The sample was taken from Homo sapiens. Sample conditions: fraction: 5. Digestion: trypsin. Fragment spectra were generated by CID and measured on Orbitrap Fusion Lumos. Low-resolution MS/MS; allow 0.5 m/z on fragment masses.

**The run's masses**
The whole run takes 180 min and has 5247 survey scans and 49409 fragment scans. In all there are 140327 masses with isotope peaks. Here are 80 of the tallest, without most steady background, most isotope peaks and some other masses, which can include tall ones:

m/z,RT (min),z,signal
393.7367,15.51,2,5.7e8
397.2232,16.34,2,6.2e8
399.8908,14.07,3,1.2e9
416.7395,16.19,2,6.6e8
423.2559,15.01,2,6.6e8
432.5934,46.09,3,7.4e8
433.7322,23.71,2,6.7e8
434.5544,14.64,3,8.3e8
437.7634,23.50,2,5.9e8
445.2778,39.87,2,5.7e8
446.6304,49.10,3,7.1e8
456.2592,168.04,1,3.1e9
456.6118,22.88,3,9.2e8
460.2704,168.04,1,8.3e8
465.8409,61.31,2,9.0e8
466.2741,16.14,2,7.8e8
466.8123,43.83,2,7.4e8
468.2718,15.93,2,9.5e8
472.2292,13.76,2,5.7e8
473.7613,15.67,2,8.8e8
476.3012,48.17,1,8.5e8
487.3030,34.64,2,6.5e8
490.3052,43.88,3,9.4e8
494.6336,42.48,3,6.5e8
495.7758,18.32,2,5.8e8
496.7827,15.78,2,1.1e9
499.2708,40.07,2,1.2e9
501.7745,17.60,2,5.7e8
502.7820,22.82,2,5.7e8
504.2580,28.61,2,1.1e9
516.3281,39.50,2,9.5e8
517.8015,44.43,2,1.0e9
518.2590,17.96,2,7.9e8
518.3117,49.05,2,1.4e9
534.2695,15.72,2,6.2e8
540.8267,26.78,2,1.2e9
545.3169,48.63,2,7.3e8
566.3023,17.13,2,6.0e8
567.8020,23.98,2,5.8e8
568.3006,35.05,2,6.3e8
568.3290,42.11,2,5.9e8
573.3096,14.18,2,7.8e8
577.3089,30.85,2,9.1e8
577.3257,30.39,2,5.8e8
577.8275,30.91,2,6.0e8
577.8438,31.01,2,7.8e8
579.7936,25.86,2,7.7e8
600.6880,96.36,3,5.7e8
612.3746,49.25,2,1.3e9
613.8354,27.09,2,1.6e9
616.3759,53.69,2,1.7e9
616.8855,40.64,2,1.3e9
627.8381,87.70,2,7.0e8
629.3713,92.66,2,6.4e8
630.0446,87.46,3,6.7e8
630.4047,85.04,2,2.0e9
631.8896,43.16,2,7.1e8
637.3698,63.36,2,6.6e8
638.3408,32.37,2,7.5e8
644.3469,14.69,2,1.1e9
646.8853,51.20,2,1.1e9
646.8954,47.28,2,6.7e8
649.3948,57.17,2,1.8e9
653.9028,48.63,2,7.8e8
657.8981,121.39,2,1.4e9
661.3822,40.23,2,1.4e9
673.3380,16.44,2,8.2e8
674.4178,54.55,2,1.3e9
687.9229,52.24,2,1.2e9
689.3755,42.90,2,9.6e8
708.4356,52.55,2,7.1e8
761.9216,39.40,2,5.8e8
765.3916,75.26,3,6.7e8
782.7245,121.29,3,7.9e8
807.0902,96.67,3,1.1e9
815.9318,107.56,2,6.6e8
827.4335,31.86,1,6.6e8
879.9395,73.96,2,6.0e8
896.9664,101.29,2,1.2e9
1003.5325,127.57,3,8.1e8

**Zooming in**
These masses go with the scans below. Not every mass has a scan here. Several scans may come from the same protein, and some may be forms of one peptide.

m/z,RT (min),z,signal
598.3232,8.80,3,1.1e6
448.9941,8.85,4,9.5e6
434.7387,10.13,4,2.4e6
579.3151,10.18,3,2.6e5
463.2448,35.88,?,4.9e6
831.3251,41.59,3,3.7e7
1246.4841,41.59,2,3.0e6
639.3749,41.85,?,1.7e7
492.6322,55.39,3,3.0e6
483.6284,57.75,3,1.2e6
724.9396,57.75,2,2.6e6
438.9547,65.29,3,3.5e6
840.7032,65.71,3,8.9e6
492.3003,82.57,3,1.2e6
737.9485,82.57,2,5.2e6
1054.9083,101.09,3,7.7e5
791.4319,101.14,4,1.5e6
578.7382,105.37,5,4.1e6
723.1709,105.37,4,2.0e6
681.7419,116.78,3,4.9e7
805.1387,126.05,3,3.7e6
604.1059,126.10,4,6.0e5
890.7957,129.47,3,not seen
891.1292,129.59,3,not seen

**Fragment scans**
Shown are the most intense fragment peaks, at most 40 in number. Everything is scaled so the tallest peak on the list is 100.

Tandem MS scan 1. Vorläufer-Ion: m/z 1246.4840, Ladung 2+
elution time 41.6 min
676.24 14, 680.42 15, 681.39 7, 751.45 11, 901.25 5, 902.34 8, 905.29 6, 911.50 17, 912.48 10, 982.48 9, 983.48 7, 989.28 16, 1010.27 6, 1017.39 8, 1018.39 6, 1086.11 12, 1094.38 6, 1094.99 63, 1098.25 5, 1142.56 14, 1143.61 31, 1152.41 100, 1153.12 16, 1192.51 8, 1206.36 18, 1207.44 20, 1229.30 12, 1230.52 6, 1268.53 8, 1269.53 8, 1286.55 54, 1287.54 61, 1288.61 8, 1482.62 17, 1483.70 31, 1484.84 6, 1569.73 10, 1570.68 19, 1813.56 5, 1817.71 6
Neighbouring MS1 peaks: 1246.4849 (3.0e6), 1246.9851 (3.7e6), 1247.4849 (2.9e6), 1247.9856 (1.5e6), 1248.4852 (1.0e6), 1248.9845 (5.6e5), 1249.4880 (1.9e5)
Ranking:
1. [Acetyl]-M[Oxidation]DPNC[Carbamidomethyl]SC[Carbamidomethyl]SPVGSC[Carbamidomethyl]AC[Carbamidomethyl]AGSC[Carbamidomethyl]K[TMT6plex] 0.99
From: Metallothionein-1X (MT1X, P80297)
Annotated peaks:
680.42 → y4
751.45 → y5 +A
911.50 → y6 +C[Carbamidomethyl]
982.48 → y7 +A
1142.56 → y8 +C[Carbamidomethyl]
1286.55 → y10 +GS
1482.62 → y12 +PV
1569.73 → y13 +S
989.28 → y16²⁺ +C[Carbamidomethyl]SC[Carbamidomethyl]
1094.38 → y18²⁺ +PN
1152.41 → y19²⁺ +D
676.24 → b5
1010.27 → b8 +SC[Carbamidomethyl]S
1206.36 → b10 +PV
1268.53 → y10-H2O
1269.53 → y10-NH3
905.29 → b7-H2O
681.39 → y4 M+1
912.48 → y6 M+1
983.48 → y7 M+1

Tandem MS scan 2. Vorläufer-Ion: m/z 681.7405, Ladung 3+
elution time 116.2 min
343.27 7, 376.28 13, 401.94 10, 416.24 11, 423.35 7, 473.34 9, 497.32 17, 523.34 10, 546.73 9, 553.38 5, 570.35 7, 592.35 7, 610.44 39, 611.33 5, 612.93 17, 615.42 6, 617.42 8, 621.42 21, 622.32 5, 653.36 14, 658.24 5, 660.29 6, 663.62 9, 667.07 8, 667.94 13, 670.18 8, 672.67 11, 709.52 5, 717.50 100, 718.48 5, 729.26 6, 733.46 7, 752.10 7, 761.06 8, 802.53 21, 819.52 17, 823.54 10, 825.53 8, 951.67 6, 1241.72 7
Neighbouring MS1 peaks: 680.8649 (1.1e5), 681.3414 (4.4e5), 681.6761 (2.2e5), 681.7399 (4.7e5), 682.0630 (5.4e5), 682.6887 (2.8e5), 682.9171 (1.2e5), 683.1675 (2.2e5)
Ranking:
1. [TMT6plex]-IPPPVIM[Oxidation]VQNVSFK[TMT6plex] 0.99
From: ATP-binding cassette sub-family F member 2 (ABCF2, Q9UG63)
Annotated peaks:
376.28 → y1 +K[TMT6plex]
523.34 → y2 +F
610.44 → y3 +S
709.52 → y4 +V
823.54 → y5 +N
951.67 → y6 +Q
802.53 → y12²⁺
343.27 → b1 +[TMT6plex]-I
733.46 → b5
497.32 → b7²⁺ +IM[Oxidation]
546.73 → b8²⁺ +V
667.94 → b10²⁺ +QN
717.50 → b11²⁺ +V
761.06 → b12²⁺ +S
592.35 → y3-H2O
617.42 → b4-NH3
752.10 → b12-H2O²⁺
825.53 → b13-H2O²⁺
611.33 → y3 M+1

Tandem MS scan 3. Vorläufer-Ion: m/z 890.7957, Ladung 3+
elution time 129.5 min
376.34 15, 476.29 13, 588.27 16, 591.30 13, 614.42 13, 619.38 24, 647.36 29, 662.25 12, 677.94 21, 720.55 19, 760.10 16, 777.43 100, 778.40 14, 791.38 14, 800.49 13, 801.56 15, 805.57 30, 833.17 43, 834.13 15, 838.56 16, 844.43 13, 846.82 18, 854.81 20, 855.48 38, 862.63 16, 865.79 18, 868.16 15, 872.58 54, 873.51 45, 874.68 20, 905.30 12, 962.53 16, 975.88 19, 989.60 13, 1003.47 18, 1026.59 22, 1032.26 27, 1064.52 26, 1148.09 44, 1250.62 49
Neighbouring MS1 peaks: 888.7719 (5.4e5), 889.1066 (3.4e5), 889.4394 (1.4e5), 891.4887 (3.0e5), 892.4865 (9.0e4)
Ranking:
1. [TMT6plex]-SVTADTEMWPVYVELTNEK[TMT6plex] 0.99
From: Pyridine nucleotide-disulfide oxidoreductase domain-containing protein 1 (PYROXD1, Q8WU10)
Annotated peaks:
376.34 → y1 +K[TMT6plex]
619.38 → y3 +NE
720.55 → y4 +T
962.53 → y6 +EL
662.25 → y9²⁺ +VYV
588.27 → b4
1064.52 → b8
1250.62 → b9 +W
805.57 → b12²⁺ +PVY
854.81 → b13²⁺ +V
1026.59 → b16²⁺ +ELT
1148.09 → b18²⁺ +NE

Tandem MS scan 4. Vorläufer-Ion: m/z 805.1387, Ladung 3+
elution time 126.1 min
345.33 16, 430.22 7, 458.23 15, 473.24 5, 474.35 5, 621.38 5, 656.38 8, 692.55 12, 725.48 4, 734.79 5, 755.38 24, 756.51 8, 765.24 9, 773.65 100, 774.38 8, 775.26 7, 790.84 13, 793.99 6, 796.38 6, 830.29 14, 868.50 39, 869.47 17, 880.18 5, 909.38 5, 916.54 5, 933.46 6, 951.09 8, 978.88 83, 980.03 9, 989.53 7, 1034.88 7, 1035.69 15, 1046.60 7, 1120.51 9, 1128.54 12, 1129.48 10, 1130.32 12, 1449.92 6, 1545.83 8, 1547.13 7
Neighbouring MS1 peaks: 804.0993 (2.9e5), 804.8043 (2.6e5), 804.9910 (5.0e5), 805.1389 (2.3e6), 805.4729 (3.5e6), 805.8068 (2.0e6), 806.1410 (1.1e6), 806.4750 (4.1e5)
Ranking:
1. [TMT6plex]-DLPTVLPPGFTIGAIC[Carbamidomethyl]K[TMT6plex]R 0.99
From: Porphobilinogen deaminase (HMBS, P08397)
Annotated peaks:
692.55 → y3 +C[Carbamidomethyl]K[TMT6plex]R
933.46 → y6 +GAI
1046.60 → y7 +I
1545.83 → y12
773.65 → y12²⁺
830.29 → y13²⁺ +L
978.88 → y16²⁺ +PTV
345.33 → b1 +[TMT6plex]-D
458.23 → b2 +L
656.38 → b4 +PT
755.38 → b5 +V
868.50 → b6 +L
1120.51 → b17²⁺
916.54 → y6-NH3
430.22 → a2
756.51 → b5 M+1
869.47 → b6 M+1

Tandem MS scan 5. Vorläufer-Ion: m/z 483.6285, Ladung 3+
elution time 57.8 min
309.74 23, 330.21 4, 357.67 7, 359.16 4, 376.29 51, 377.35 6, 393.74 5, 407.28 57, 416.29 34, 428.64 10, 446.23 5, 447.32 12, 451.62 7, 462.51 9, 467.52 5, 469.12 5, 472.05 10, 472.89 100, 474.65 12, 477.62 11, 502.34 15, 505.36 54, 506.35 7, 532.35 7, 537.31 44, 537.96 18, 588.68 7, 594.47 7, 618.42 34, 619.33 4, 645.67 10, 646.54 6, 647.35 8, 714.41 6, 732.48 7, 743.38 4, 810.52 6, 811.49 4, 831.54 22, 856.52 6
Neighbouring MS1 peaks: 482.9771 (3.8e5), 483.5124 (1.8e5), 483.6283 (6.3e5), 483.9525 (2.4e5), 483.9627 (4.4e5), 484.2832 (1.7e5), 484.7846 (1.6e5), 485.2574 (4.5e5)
Ranking:
1. [TMT6plex]-AQTTTVLEK[TMT6plex] 0.99
From: Integrin alpha-X (ITGAX, P20702)
Annotated peaks:
376.29 → y1 +K[TMT6plex]
505.36 → y2 +E
618.42 → y3 +L
309.74 → y3²⁺
732.48 → b5
831.54 → b6 +V
416.29 → b6²⁺
472.89 → b7²⁺ +L
537.31 → b8²⁺ +E
714.41 → b5-H2O
407.28 → b6-H2O²⁺
502.34 → a3
477.62 → parent-H2O³⁺
377.35 → y1 M+1
506.35 → y2 M+1
619.33 → y3 M+1

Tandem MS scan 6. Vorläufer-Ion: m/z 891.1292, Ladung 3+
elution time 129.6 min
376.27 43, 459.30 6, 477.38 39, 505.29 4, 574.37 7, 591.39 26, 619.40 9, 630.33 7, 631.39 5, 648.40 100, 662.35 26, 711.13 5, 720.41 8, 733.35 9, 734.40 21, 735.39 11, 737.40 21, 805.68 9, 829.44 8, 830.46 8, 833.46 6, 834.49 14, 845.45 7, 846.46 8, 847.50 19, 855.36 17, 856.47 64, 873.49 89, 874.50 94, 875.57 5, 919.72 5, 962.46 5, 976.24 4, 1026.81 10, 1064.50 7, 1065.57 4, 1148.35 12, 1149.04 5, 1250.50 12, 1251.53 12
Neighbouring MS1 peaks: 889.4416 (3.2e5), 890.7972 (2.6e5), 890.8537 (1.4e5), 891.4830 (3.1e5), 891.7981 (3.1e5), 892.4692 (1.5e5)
Ranking:
1. [TMT6plex]-SVTADTEMWPVYVELTNEK[TMT6plex] via the M+1 peak 0.90
From: Pyridine nucleotide-disulfide oxidoreductase domain-containing protein 1 (PYROXD1, Q8WU10)
Annotated peaks:
376.27 → y1 +K[TMT6plex]
505.29 → y2 +E
619.40 → y3 +N
720.41 → y4 +T
833.46 → y5 +L
962.46 → y6 +E
662.35 → y9²⁺ +VYV
711.13 → y10²⁺ +P
1064.50 → b8
1250.50 → b9 +W
805.68 → b12²⁺ +PVY
855.36 → b13²⁺ +V
919.72 → b14²⁺ +E
1026.81 → b16²⁺ +LT
1148.35 → b18²⁺ +NE
1065.57 → b8 M+1
1251.53 → b9 M+1

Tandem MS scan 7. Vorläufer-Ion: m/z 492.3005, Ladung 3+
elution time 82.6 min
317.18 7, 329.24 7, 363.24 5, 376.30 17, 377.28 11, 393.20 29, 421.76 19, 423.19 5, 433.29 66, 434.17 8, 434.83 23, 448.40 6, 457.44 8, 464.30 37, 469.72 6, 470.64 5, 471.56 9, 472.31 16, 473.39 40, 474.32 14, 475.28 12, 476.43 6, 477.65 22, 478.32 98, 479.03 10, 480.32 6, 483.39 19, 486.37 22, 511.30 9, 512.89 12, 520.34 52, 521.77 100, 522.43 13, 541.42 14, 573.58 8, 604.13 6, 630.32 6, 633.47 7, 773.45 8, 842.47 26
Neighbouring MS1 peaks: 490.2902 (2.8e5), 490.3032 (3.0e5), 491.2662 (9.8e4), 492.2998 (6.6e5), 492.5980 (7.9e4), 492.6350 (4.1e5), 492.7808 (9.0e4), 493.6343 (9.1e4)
Ranking:
1. [TMT6plex]-EIQLEISGK[TMT6plex] 0.99
From: Nucleolar complex protein 2 homolog (NOC2L, Q9Y3T9)
Annotated peaks:
376.30 → y1 +K[TMT6plex]
433.29 → y2 +G
520.34 → y3 +S
633.47 → y4 +I
317.18 → y4²⁺
472.31 → b2 +[TMT6plex]-EI
842.47 → b5 +QLE
421.76 → b5²⁺
478.32 → b6²⁺ +I
521.77 → b7²⁺ +S
512.89 → b7-H2O²⁺
541.42 → b8-H2O²⁺
486.37 → parent-H2O³⁺
434.17 → y2 M+1

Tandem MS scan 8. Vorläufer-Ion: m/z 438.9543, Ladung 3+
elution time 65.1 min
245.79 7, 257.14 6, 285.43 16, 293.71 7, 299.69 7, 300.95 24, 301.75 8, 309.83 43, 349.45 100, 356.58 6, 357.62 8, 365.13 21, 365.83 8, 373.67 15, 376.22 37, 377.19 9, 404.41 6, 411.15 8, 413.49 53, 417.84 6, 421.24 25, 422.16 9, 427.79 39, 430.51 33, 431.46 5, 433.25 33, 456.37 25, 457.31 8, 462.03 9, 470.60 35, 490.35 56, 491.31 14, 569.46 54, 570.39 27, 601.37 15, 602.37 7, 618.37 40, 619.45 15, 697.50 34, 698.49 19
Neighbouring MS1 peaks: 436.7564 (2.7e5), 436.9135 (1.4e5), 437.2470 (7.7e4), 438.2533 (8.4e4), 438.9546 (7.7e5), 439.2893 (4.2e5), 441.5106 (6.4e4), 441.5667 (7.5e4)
Ranking:
1. [TMT6plex]-LLIQQNK[TMT6plex] 0.50
2. [TMT6plex]-LLLQQNK[TMT6plex] 0.50
The I/L forms fit the peaks equally well.
From: Procollagen-lysine,2-oxoglutarate 5-dioxygenase 1 (PLOD1, Q02809) (or a close relative)
Annotated peaks (top candidate):
376.22 → y1 +K[TMT6plex]
490.35 → y2 +N
245.79 → y2²⁺
618.37 → y3 +Q
309.83 → y3²⁺
373.67 → y4²⁺ +Q
430.51 → y5²⁺ +I
456.37 → b2 +[TMT6plex]-LL
569.46 → b3 +I
285.43 → b3²⁺
697.50 → b4 +Q
349.45 → b4²⁺
413.49 → b5²⁺ +Q
470.60 → b6²⁺ +N
601.37 → y3-NH3
404.41 → b5-H2O²⁺
433.25 → parent-H2O³⁺
377.19 → y1 M+1
457.31 → b2 M+1
491.31 → y2 M+1
570.39 → b3 M+1
602.37 → y3-NH3 M+1
619.45 → y3 M+1
698.49 → b4 M+1

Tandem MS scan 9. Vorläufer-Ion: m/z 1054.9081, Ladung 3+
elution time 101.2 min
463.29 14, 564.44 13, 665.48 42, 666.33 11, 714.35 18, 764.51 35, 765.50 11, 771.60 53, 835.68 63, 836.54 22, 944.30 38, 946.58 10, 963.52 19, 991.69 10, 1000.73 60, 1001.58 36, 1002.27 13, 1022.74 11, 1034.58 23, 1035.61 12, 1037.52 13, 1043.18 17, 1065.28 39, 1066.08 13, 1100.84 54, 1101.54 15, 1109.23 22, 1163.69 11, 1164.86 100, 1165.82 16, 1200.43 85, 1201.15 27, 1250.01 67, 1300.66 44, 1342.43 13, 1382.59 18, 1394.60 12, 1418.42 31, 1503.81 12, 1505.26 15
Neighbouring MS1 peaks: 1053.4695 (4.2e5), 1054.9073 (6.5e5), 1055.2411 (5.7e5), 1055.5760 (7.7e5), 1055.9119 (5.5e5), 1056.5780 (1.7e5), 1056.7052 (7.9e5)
Ranking:
1. [TMT6plex]-VAPSK[TMT6plex]WEAVDESELEAQAVTTSK[TMT6plex] 0.99
From: U2 snRNP-associated SURP motif-containing protein (U2SURP, O15042)
Annotated peaks:
463.29 → y2 +SK[TMT6plex]
564.44 → y3 +T
665.48 → y4 +T
764.51 → y5 +V
835.68 → y6 +A
963.52 → y7 +Q
1034.58 → y8 +A
1163.69 → y9 +E
1382.59 → y21²⁺
714.35 → b9²⁺
771.60 → b10²⁺ +D
944.30 → b13²⁺ +ESE
1000.73 → b14²⁺ +L
1065.28 → b15²⁺ +E
1100.84 → b16²⁺ +A
1164.86 → b17²⁺ +Q
1200.43 → b18²⁺ +A
1250.01 → b19²⁺ +V
1300.66 → b20²⁺ +T
1394.60 → b22²⁺ +TS
946.58 → y7-NH3
991.69 → b14-H2O²⁺
666.33 → y4 M+1
765.50 → y5 M+1
836.54 → y6 M+1
1035.61 → y8 M+1

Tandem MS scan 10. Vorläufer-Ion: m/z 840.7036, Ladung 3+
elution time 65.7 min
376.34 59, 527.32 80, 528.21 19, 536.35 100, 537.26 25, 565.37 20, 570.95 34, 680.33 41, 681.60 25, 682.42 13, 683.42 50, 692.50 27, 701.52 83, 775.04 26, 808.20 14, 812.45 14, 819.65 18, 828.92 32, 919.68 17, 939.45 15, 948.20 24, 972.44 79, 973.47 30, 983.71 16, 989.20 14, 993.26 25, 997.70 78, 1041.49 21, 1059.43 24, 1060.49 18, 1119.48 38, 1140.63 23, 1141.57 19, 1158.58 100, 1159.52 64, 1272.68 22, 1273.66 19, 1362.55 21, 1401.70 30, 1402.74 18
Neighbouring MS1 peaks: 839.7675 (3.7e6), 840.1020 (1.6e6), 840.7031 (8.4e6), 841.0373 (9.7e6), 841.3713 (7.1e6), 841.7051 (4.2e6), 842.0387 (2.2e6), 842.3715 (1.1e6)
Ranking:
1. [TMT6plex]-TYADYESVNEC[Carbamidomethyl]M[Oxidation]EGVC[Trioxidation]K[TMT6plex] 0.90
From: Enhancer of rudimentary homolog (ERH, P84090)
Annotated peaks:
376.34 → y1 +K[TMT6plex]
527.32 → y2 +C[Trioxidation]
683.42 → y4 +GV
812.45 → y5 +E
1119.48 → y7 +C[Carbamidomethyl]M[Oxidation]
1362.55 → y9 +NE
775.04 → y11²⁺ +SV
565.37 → b3 +[TMT6plex]-TYA
680.33 → b4 +D
972.44 → b6 +YE
1059.43 → b7 +S
1158.58 → b8 +V
1272.68 → b9 +N
1401.70 → b10 +E
701.52 → b10²⁺
919.68 → b13²⁺ +C[Carbamidomethyl]M[Oxidation]E
948.20 → b14²⁺ +G
997.70 → b15²⁺ +V
1041.49 → b7-H2O
1140.63 → b8-H2O
570.95 → b8-H2O²⁺
692.50 → b10-H2O²⁺
528.21 → y2 M+1
973.47 → b6 M+1
1060.49 → b7 M+1
1141.57 → b8-H2O M+1
1159.52 → b8 M+1
1273.66 → b9 M+1
1402.74 → b10 M+1

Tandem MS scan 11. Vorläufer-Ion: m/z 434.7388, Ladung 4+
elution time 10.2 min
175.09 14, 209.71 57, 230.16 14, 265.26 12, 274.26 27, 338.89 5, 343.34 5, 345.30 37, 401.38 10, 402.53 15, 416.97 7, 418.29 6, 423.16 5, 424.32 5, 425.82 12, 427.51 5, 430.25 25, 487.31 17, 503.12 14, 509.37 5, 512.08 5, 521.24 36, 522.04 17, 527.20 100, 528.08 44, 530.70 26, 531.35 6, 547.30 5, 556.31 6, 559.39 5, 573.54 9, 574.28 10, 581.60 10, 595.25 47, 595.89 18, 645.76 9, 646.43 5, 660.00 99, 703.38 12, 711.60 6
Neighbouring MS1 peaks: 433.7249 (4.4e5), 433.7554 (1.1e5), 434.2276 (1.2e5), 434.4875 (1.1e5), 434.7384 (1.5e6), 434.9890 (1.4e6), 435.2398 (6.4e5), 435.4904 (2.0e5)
Ranking:
1. [TMT6plex]-AEGSEK[TMT6plex]EESRR 0.99
From: Leucine-rich repeat-containing protein 47 (LRRC47, Q8N1G4)
Annotated peaks:
175.09 → y1 +R
418.29 → y3 +SR
209.71 → y3²⁺
547.30 → y4 +E
274.26 → y4²⁺
338.89 → y5²⁺ +E
345.30 → y6³⁺ +K[TMT6plex]
430.25 → b2 +[TMT6plex]-AE
487.31 → b3 +G
574.28 → b4 +S
530.70 → b6²⁺ +EK[TMT6plex]
595.25 → b7²⁺ +E
660.00 → b8²⁺ +E
521.24 → b10³⁺ +SR
556.31 → b4-H2O
343.34 → b5-H2O²⁺
703.38 → b5 or b9²⁺

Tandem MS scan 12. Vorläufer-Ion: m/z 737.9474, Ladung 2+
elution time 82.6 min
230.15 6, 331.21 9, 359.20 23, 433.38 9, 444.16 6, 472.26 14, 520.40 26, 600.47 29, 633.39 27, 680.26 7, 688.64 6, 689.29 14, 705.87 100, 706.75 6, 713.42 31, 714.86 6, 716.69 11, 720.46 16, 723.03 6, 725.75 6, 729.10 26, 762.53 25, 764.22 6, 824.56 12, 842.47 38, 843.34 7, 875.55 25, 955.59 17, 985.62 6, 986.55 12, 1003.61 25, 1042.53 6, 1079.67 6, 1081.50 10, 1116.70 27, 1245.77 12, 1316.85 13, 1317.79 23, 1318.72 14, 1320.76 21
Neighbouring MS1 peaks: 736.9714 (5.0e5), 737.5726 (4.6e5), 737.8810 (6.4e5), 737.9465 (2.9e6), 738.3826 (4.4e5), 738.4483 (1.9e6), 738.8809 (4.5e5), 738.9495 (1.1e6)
The same neutral mass as scan 7, at another charge and at about the same time. Recurring here: that scan's b2, b5, y2, y3 and y4.
Ranking:
1. [TMT6plex]-EIQLEISGK[TMT6plex] 0.99
From: Nucleolar complex protein 2 homolog (NOC2L, Q9Y3T9)
Annotated peaks:
433.38 → y2 +GK[TMT6plex]
520.40 → y3 +S
633.39 → y4 +I
762.53 → y5 +E
875.55 → y6 +L
1003.61 → y7 +Q
1116.70 → y8 +I
359.20 → b1 +[TMT6plex]-E
472.26 → b2 +I
600.47 → b3 +Q
713.42 → b4 +L
842.47 → b5 +E
955.59 → b6 +I
1042.53 → b7 +S
985.62 → y7-H2O
986.55 → y7-NH3
824.56 → b5-H2O
331.21 → a1
444.16 → a2
729.10 → parent-H2O²⁺
843.34 → b5 M+1

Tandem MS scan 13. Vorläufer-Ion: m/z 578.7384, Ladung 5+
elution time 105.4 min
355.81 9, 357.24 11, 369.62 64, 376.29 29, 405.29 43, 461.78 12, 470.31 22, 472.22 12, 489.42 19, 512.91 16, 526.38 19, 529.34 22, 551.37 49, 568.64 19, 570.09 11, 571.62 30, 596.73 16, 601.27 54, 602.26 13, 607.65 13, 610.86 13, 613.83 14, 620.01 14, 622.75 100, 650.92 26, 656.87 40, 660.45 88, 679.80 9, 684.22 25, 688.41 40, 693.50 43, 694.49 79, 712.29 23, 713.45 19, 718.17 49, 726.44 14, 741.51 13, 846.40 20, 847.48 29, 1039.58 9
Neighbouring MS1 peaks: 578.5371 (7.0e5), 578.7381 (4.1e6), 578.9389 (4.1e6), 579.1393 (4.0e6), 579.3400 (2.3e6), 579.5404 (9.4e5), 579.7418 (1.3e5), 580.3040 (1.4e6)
Ranking:
1. [TMT6plex]-ELEHALEK[TMT6plex]NEVDLVVHSLK[TMT6plex] 0.99
From: Porphobilinogen deaminase (HMBS, P08397)
Annotated peaks:
376.29 → y1 +K[TMT6plex]
489.42 → y2 +L
357.24 → y4²⁺ +HS
512.91 → y7²⁺ +LVV
620.01 → y9²⁺ +VD
741.51 → y11²⁺ +NE
613.83 → y12³⁺ +K[TMT6plex]
656.87 → y13³⁺ +E
694.49 → y14³⁺ +L
718.17 → y15³⁺ +A
472.22 → b2 +[TMT6plex]-EL
601.27 → b3 +E
369.62 → b4²⁺ +H
405.29 → b5²⁺ +A
461.78 → b6²⁺ +L
526.38 → b7²⁺ +E
551.37 → b10³⁺ +K[TMT6plex]NE
622.75 → b12³⁺ +VD
660.45 → b13³⁺ +L
1039.58 → b14²⁺ +V
693.50 → b14³⁺
602.26 → b3 M+1

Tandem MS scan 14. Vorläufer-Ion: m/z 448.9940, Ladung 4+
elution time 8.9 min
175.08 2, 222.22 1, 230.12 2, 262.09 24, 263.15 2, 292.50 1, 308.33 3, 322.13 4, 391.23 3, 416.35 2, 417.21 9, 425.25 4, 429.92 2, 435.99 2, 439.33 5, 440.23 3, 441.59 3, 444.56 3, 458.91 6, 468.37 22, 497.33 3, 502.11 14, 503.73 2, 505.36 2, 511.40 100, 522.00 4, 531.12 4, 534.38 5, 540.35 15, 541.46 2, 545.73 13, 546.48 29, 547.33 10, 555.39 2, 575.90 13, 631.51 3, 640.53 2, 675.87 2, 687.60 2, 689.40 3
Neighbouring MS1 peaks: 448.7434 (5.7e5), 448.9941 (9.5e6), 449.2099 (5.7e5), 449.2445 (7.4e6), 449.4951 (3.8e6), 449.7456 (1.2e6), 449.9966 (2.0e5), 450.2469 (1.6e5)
Ranking:
1. [TMT6plex]-GRAEGSEK[TMT6plex]EESR 0.99
From: Leucine-rich repeat-containing protein 47 (LRRC47, Q8N1G4)
Annotated peaks:
175.08 → y1 +R
262.09 → y2 +S
391.23 → y3 +E
439.33 → y5²⁺ +K[TMT6plex]E
503.73 → y6²⁺ +E
575.90 → y8²⁺ +GS
675.87 → y10²⁺ +AE
458.91 → b7²⁺
468.37 → b9³⁺ +K[TMT6plex]E
511.40 → b10³⁺ +E
540.35 → b11³⁺ +S
502.11 → y4-H2O

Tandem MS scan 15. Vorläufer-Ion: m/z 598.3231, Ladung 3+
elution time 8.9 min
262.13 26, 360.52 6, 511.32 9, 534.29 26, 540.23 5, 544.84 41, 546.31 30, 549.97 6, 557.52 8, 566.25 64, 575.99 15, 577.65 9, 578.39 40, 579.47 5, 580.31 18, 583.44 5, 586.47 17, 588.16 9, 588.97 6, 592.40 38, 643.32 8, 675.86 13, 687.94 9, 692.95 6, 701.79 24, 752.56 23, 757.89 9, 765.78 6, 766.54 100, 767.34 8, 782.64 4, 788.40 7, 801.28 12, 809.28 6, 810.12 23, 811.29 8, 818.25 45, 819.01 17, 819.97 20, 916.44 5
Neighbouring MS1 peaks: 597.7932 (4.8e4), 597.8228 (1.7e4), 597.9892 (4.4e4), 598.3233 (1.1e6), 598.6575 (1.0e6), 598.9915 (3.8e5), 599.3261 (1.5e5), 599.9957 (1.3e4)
Same neutral mass as scan 14, in a different charge state and at about the same time. The peaks in common include that scan's b10³⁺, y2, y8²⁺ and y10²⁺.
Ranking:
1. [TMT6plex]-GRAEGSEK[TMT6plex]EESR 0.99
From: Leucine-rich repeat-containing protein 47 (LRRC47, Q8N1G4)
Annotated peaks:
262.13 → y2 +SR
575.99 → y8²⁺
675.86 → y10²⁺ +AE
643.32 → b4
916.44 → b7 +GSE
701.79 → b9²⁺ +K[TMT6plex]E
766.54 → b10²⁺ +E
511.32 → b10³⁺
810.12 → b11²⁺ +S
692.95 → b9-H2O²⁺
757.89 → b10-NH3²⁺ or b10-H2O²⁺
592.40 → parent-H2O³⁺

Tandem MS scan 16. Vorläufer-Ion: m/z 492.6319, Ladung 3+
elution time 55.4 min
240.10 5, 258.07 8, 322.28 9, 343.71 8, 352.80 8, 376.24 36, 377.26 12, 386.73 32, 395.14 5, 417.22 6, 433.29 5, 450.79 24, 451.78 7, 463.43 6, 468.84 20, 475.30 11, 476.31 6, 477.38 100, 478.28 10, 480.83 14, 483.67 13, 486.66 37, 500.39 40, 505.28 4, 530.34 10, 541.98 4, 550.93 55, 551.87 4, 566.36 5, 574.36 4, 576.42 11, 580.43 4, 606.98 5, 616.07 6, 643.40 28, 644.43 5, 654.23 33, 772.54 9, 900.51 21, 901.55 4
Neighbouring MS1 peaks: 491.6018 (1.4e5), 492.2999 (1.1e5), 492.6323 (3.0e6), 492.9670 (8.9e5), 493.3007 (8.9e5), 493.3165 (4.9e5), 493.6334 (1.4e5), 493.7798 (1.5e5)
Ranking:
1. [TMT6plex]-TQALEQVTK[TMT6plex] 0.99
From: Inositol-trisphosphate 3-kinase C (ITPKC, Q96DU7)
Annotated peaks:
376.24 → y1 +K[TMT6plex]
477.38 → y2 +T
576.42 → y3 +V
352.80 → y4²⁺ +Q
417.22 → y5²⁺ +E
530.34 → b3 +[TMT6plex]-TQA
643.40 → b4 +L
322.28 → b4²⁺
772.54 → b5 +E
386.73 → b5²⁺
900.51 → b6 +Q
450.79 → b6²⁺
500.39 → b7²⁺ +V
550.93 → b8²⁺ +T
343.71 → y4-H2O²⁺
541.98 → b8-H2O²⁺
486.66 → parent-H2O³⁺
377.26 → y1 M+1
478.28 → y2 M+1
644.43 → b4 M+1
901.55 → b6 M+1

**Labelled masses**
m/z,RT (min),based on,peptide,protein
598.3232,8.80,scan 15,[TMT6plex]-GRAEGSEK[TMT6plex]EESR,LRRC47
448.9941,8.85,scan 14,[TMT6plex]-GRAEGSEK[TMT6plex]EESR,LRRC47
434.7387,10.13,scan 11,[TMT6plex]-AEGSEK[TMT6plex]EESRR,LRRC47
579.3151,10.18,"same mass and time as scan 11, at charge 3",[TMT6plex]-AEGSEK[TMT6plex]EESRR,LRRC47
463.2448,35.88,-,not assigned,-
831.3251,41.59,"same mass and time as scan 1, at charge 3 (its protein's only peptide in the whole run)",[Acetyl]-M[Oxidation]DPNC[Carbamidomethyl]SC[Carbamidomethyl]SPVGSC[Carbamidomethyl]AC[Carbamidomethyl]AGSC[Carbamidomethyl]K[TMT6plex],MT1X (rests on one peptide)
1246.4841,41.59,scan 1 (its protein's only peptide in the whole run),[Acetyl]-M[Oxidation]DPNC[Carbamidomethyl]SC[Carbamidomethyl]SPVGSC[Carbamidomethyl]AC[Carbamidomethyl]AGSC[Carbamidomethyl]K[TMT6plex],MT1X (rests on one peptide)
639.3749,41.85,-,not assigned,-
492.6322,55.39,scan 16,[TMT6plex]-TQALEQVTK[TMT6plex],ITPKC
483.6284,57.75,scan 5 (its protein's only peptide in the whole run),[TMT6plex]-AQTTTVLEK[TMT6plex],ITGAX (rests on one peptide)
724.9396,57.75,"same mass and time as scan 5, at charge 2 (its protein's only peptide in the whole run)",[TMT6plex]-AQTTTVLEK[TMT6plex],ITGAX (rests on one peptide)
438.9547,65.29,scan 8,[TMT6plex]-LLIQQNK[TMT6plex] (I or L uncertain),PLOD1 (or a close relative)
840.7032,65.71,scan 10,[TMT6plex]-TYADYESVNEC[Carbamidomethyl]M[Oxidation]EGVC[Trioxidation]K[TMT6plex],ERH
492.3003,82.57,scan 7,[TMT6plex]-EIQLEISGK[TMT6plex],NOC2L
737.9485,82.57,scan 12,[TMT6plex]-EIQLEISGK[TMT6plex],NOC2L
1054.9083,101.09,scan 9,[TMT6plex]-VAPSK[TMT6plex]WEAVDESELEAQAVTTSK[TMT6plex],U2SURP
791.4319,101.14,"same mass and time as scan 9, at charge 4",[TMT6plex]-VAPSK[TMT6plex]WEAVDESELEAQAVTTSK[TMT6plex],U2SURP
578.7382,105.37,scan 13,[TMT6plex]-ELEHALEK[TMT6plex]NEVDLVVHSLK[TMT6plex],HMBS
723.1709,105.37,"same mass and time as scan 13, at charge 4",[TMT6plex]-ELEHALEK[TMT6plex]NEVDLVVHSLK[TMT6plex],HMBS
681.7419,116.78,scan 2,[TMT6plex]-IPPPVIM[Oxidation]VQNVSFK[TMT6plex],ABCF2
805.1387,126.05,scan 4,[TMT6plex]-DLPTVLPPGFTIGAIC[Carbamidomethyl]K[TMT6plex]R,HMBS
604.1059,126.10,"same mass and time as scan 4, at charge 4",[TMT6plex]-DLPTVLPPGFTIGAIC[Carbamidomethyl]K[TMT6plex]R,HMBS
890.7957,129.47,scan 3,[TMT6plex]-SVTADTEMWPVYVELTNEK[TMT6plex],PYROXD1
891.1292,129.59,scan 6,[TMT6plex]-SVTADTEMWPVYVELTNEK[TMT6plex] via the M+1 peak,PYROXD1

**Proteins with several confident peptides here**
- Scans 4 and 13: 2 peptides of Porphobilinogen deaminase (HMBS, P08397). These scans cover residues 80-116 of its 361 residues.
- Scans 11, 14 and 15: 2 peptides of Leucine-rich repeat-containing protein 47 (LRRC47, Q8N1G4). These scans cover residues 270-282 of its 583 residues.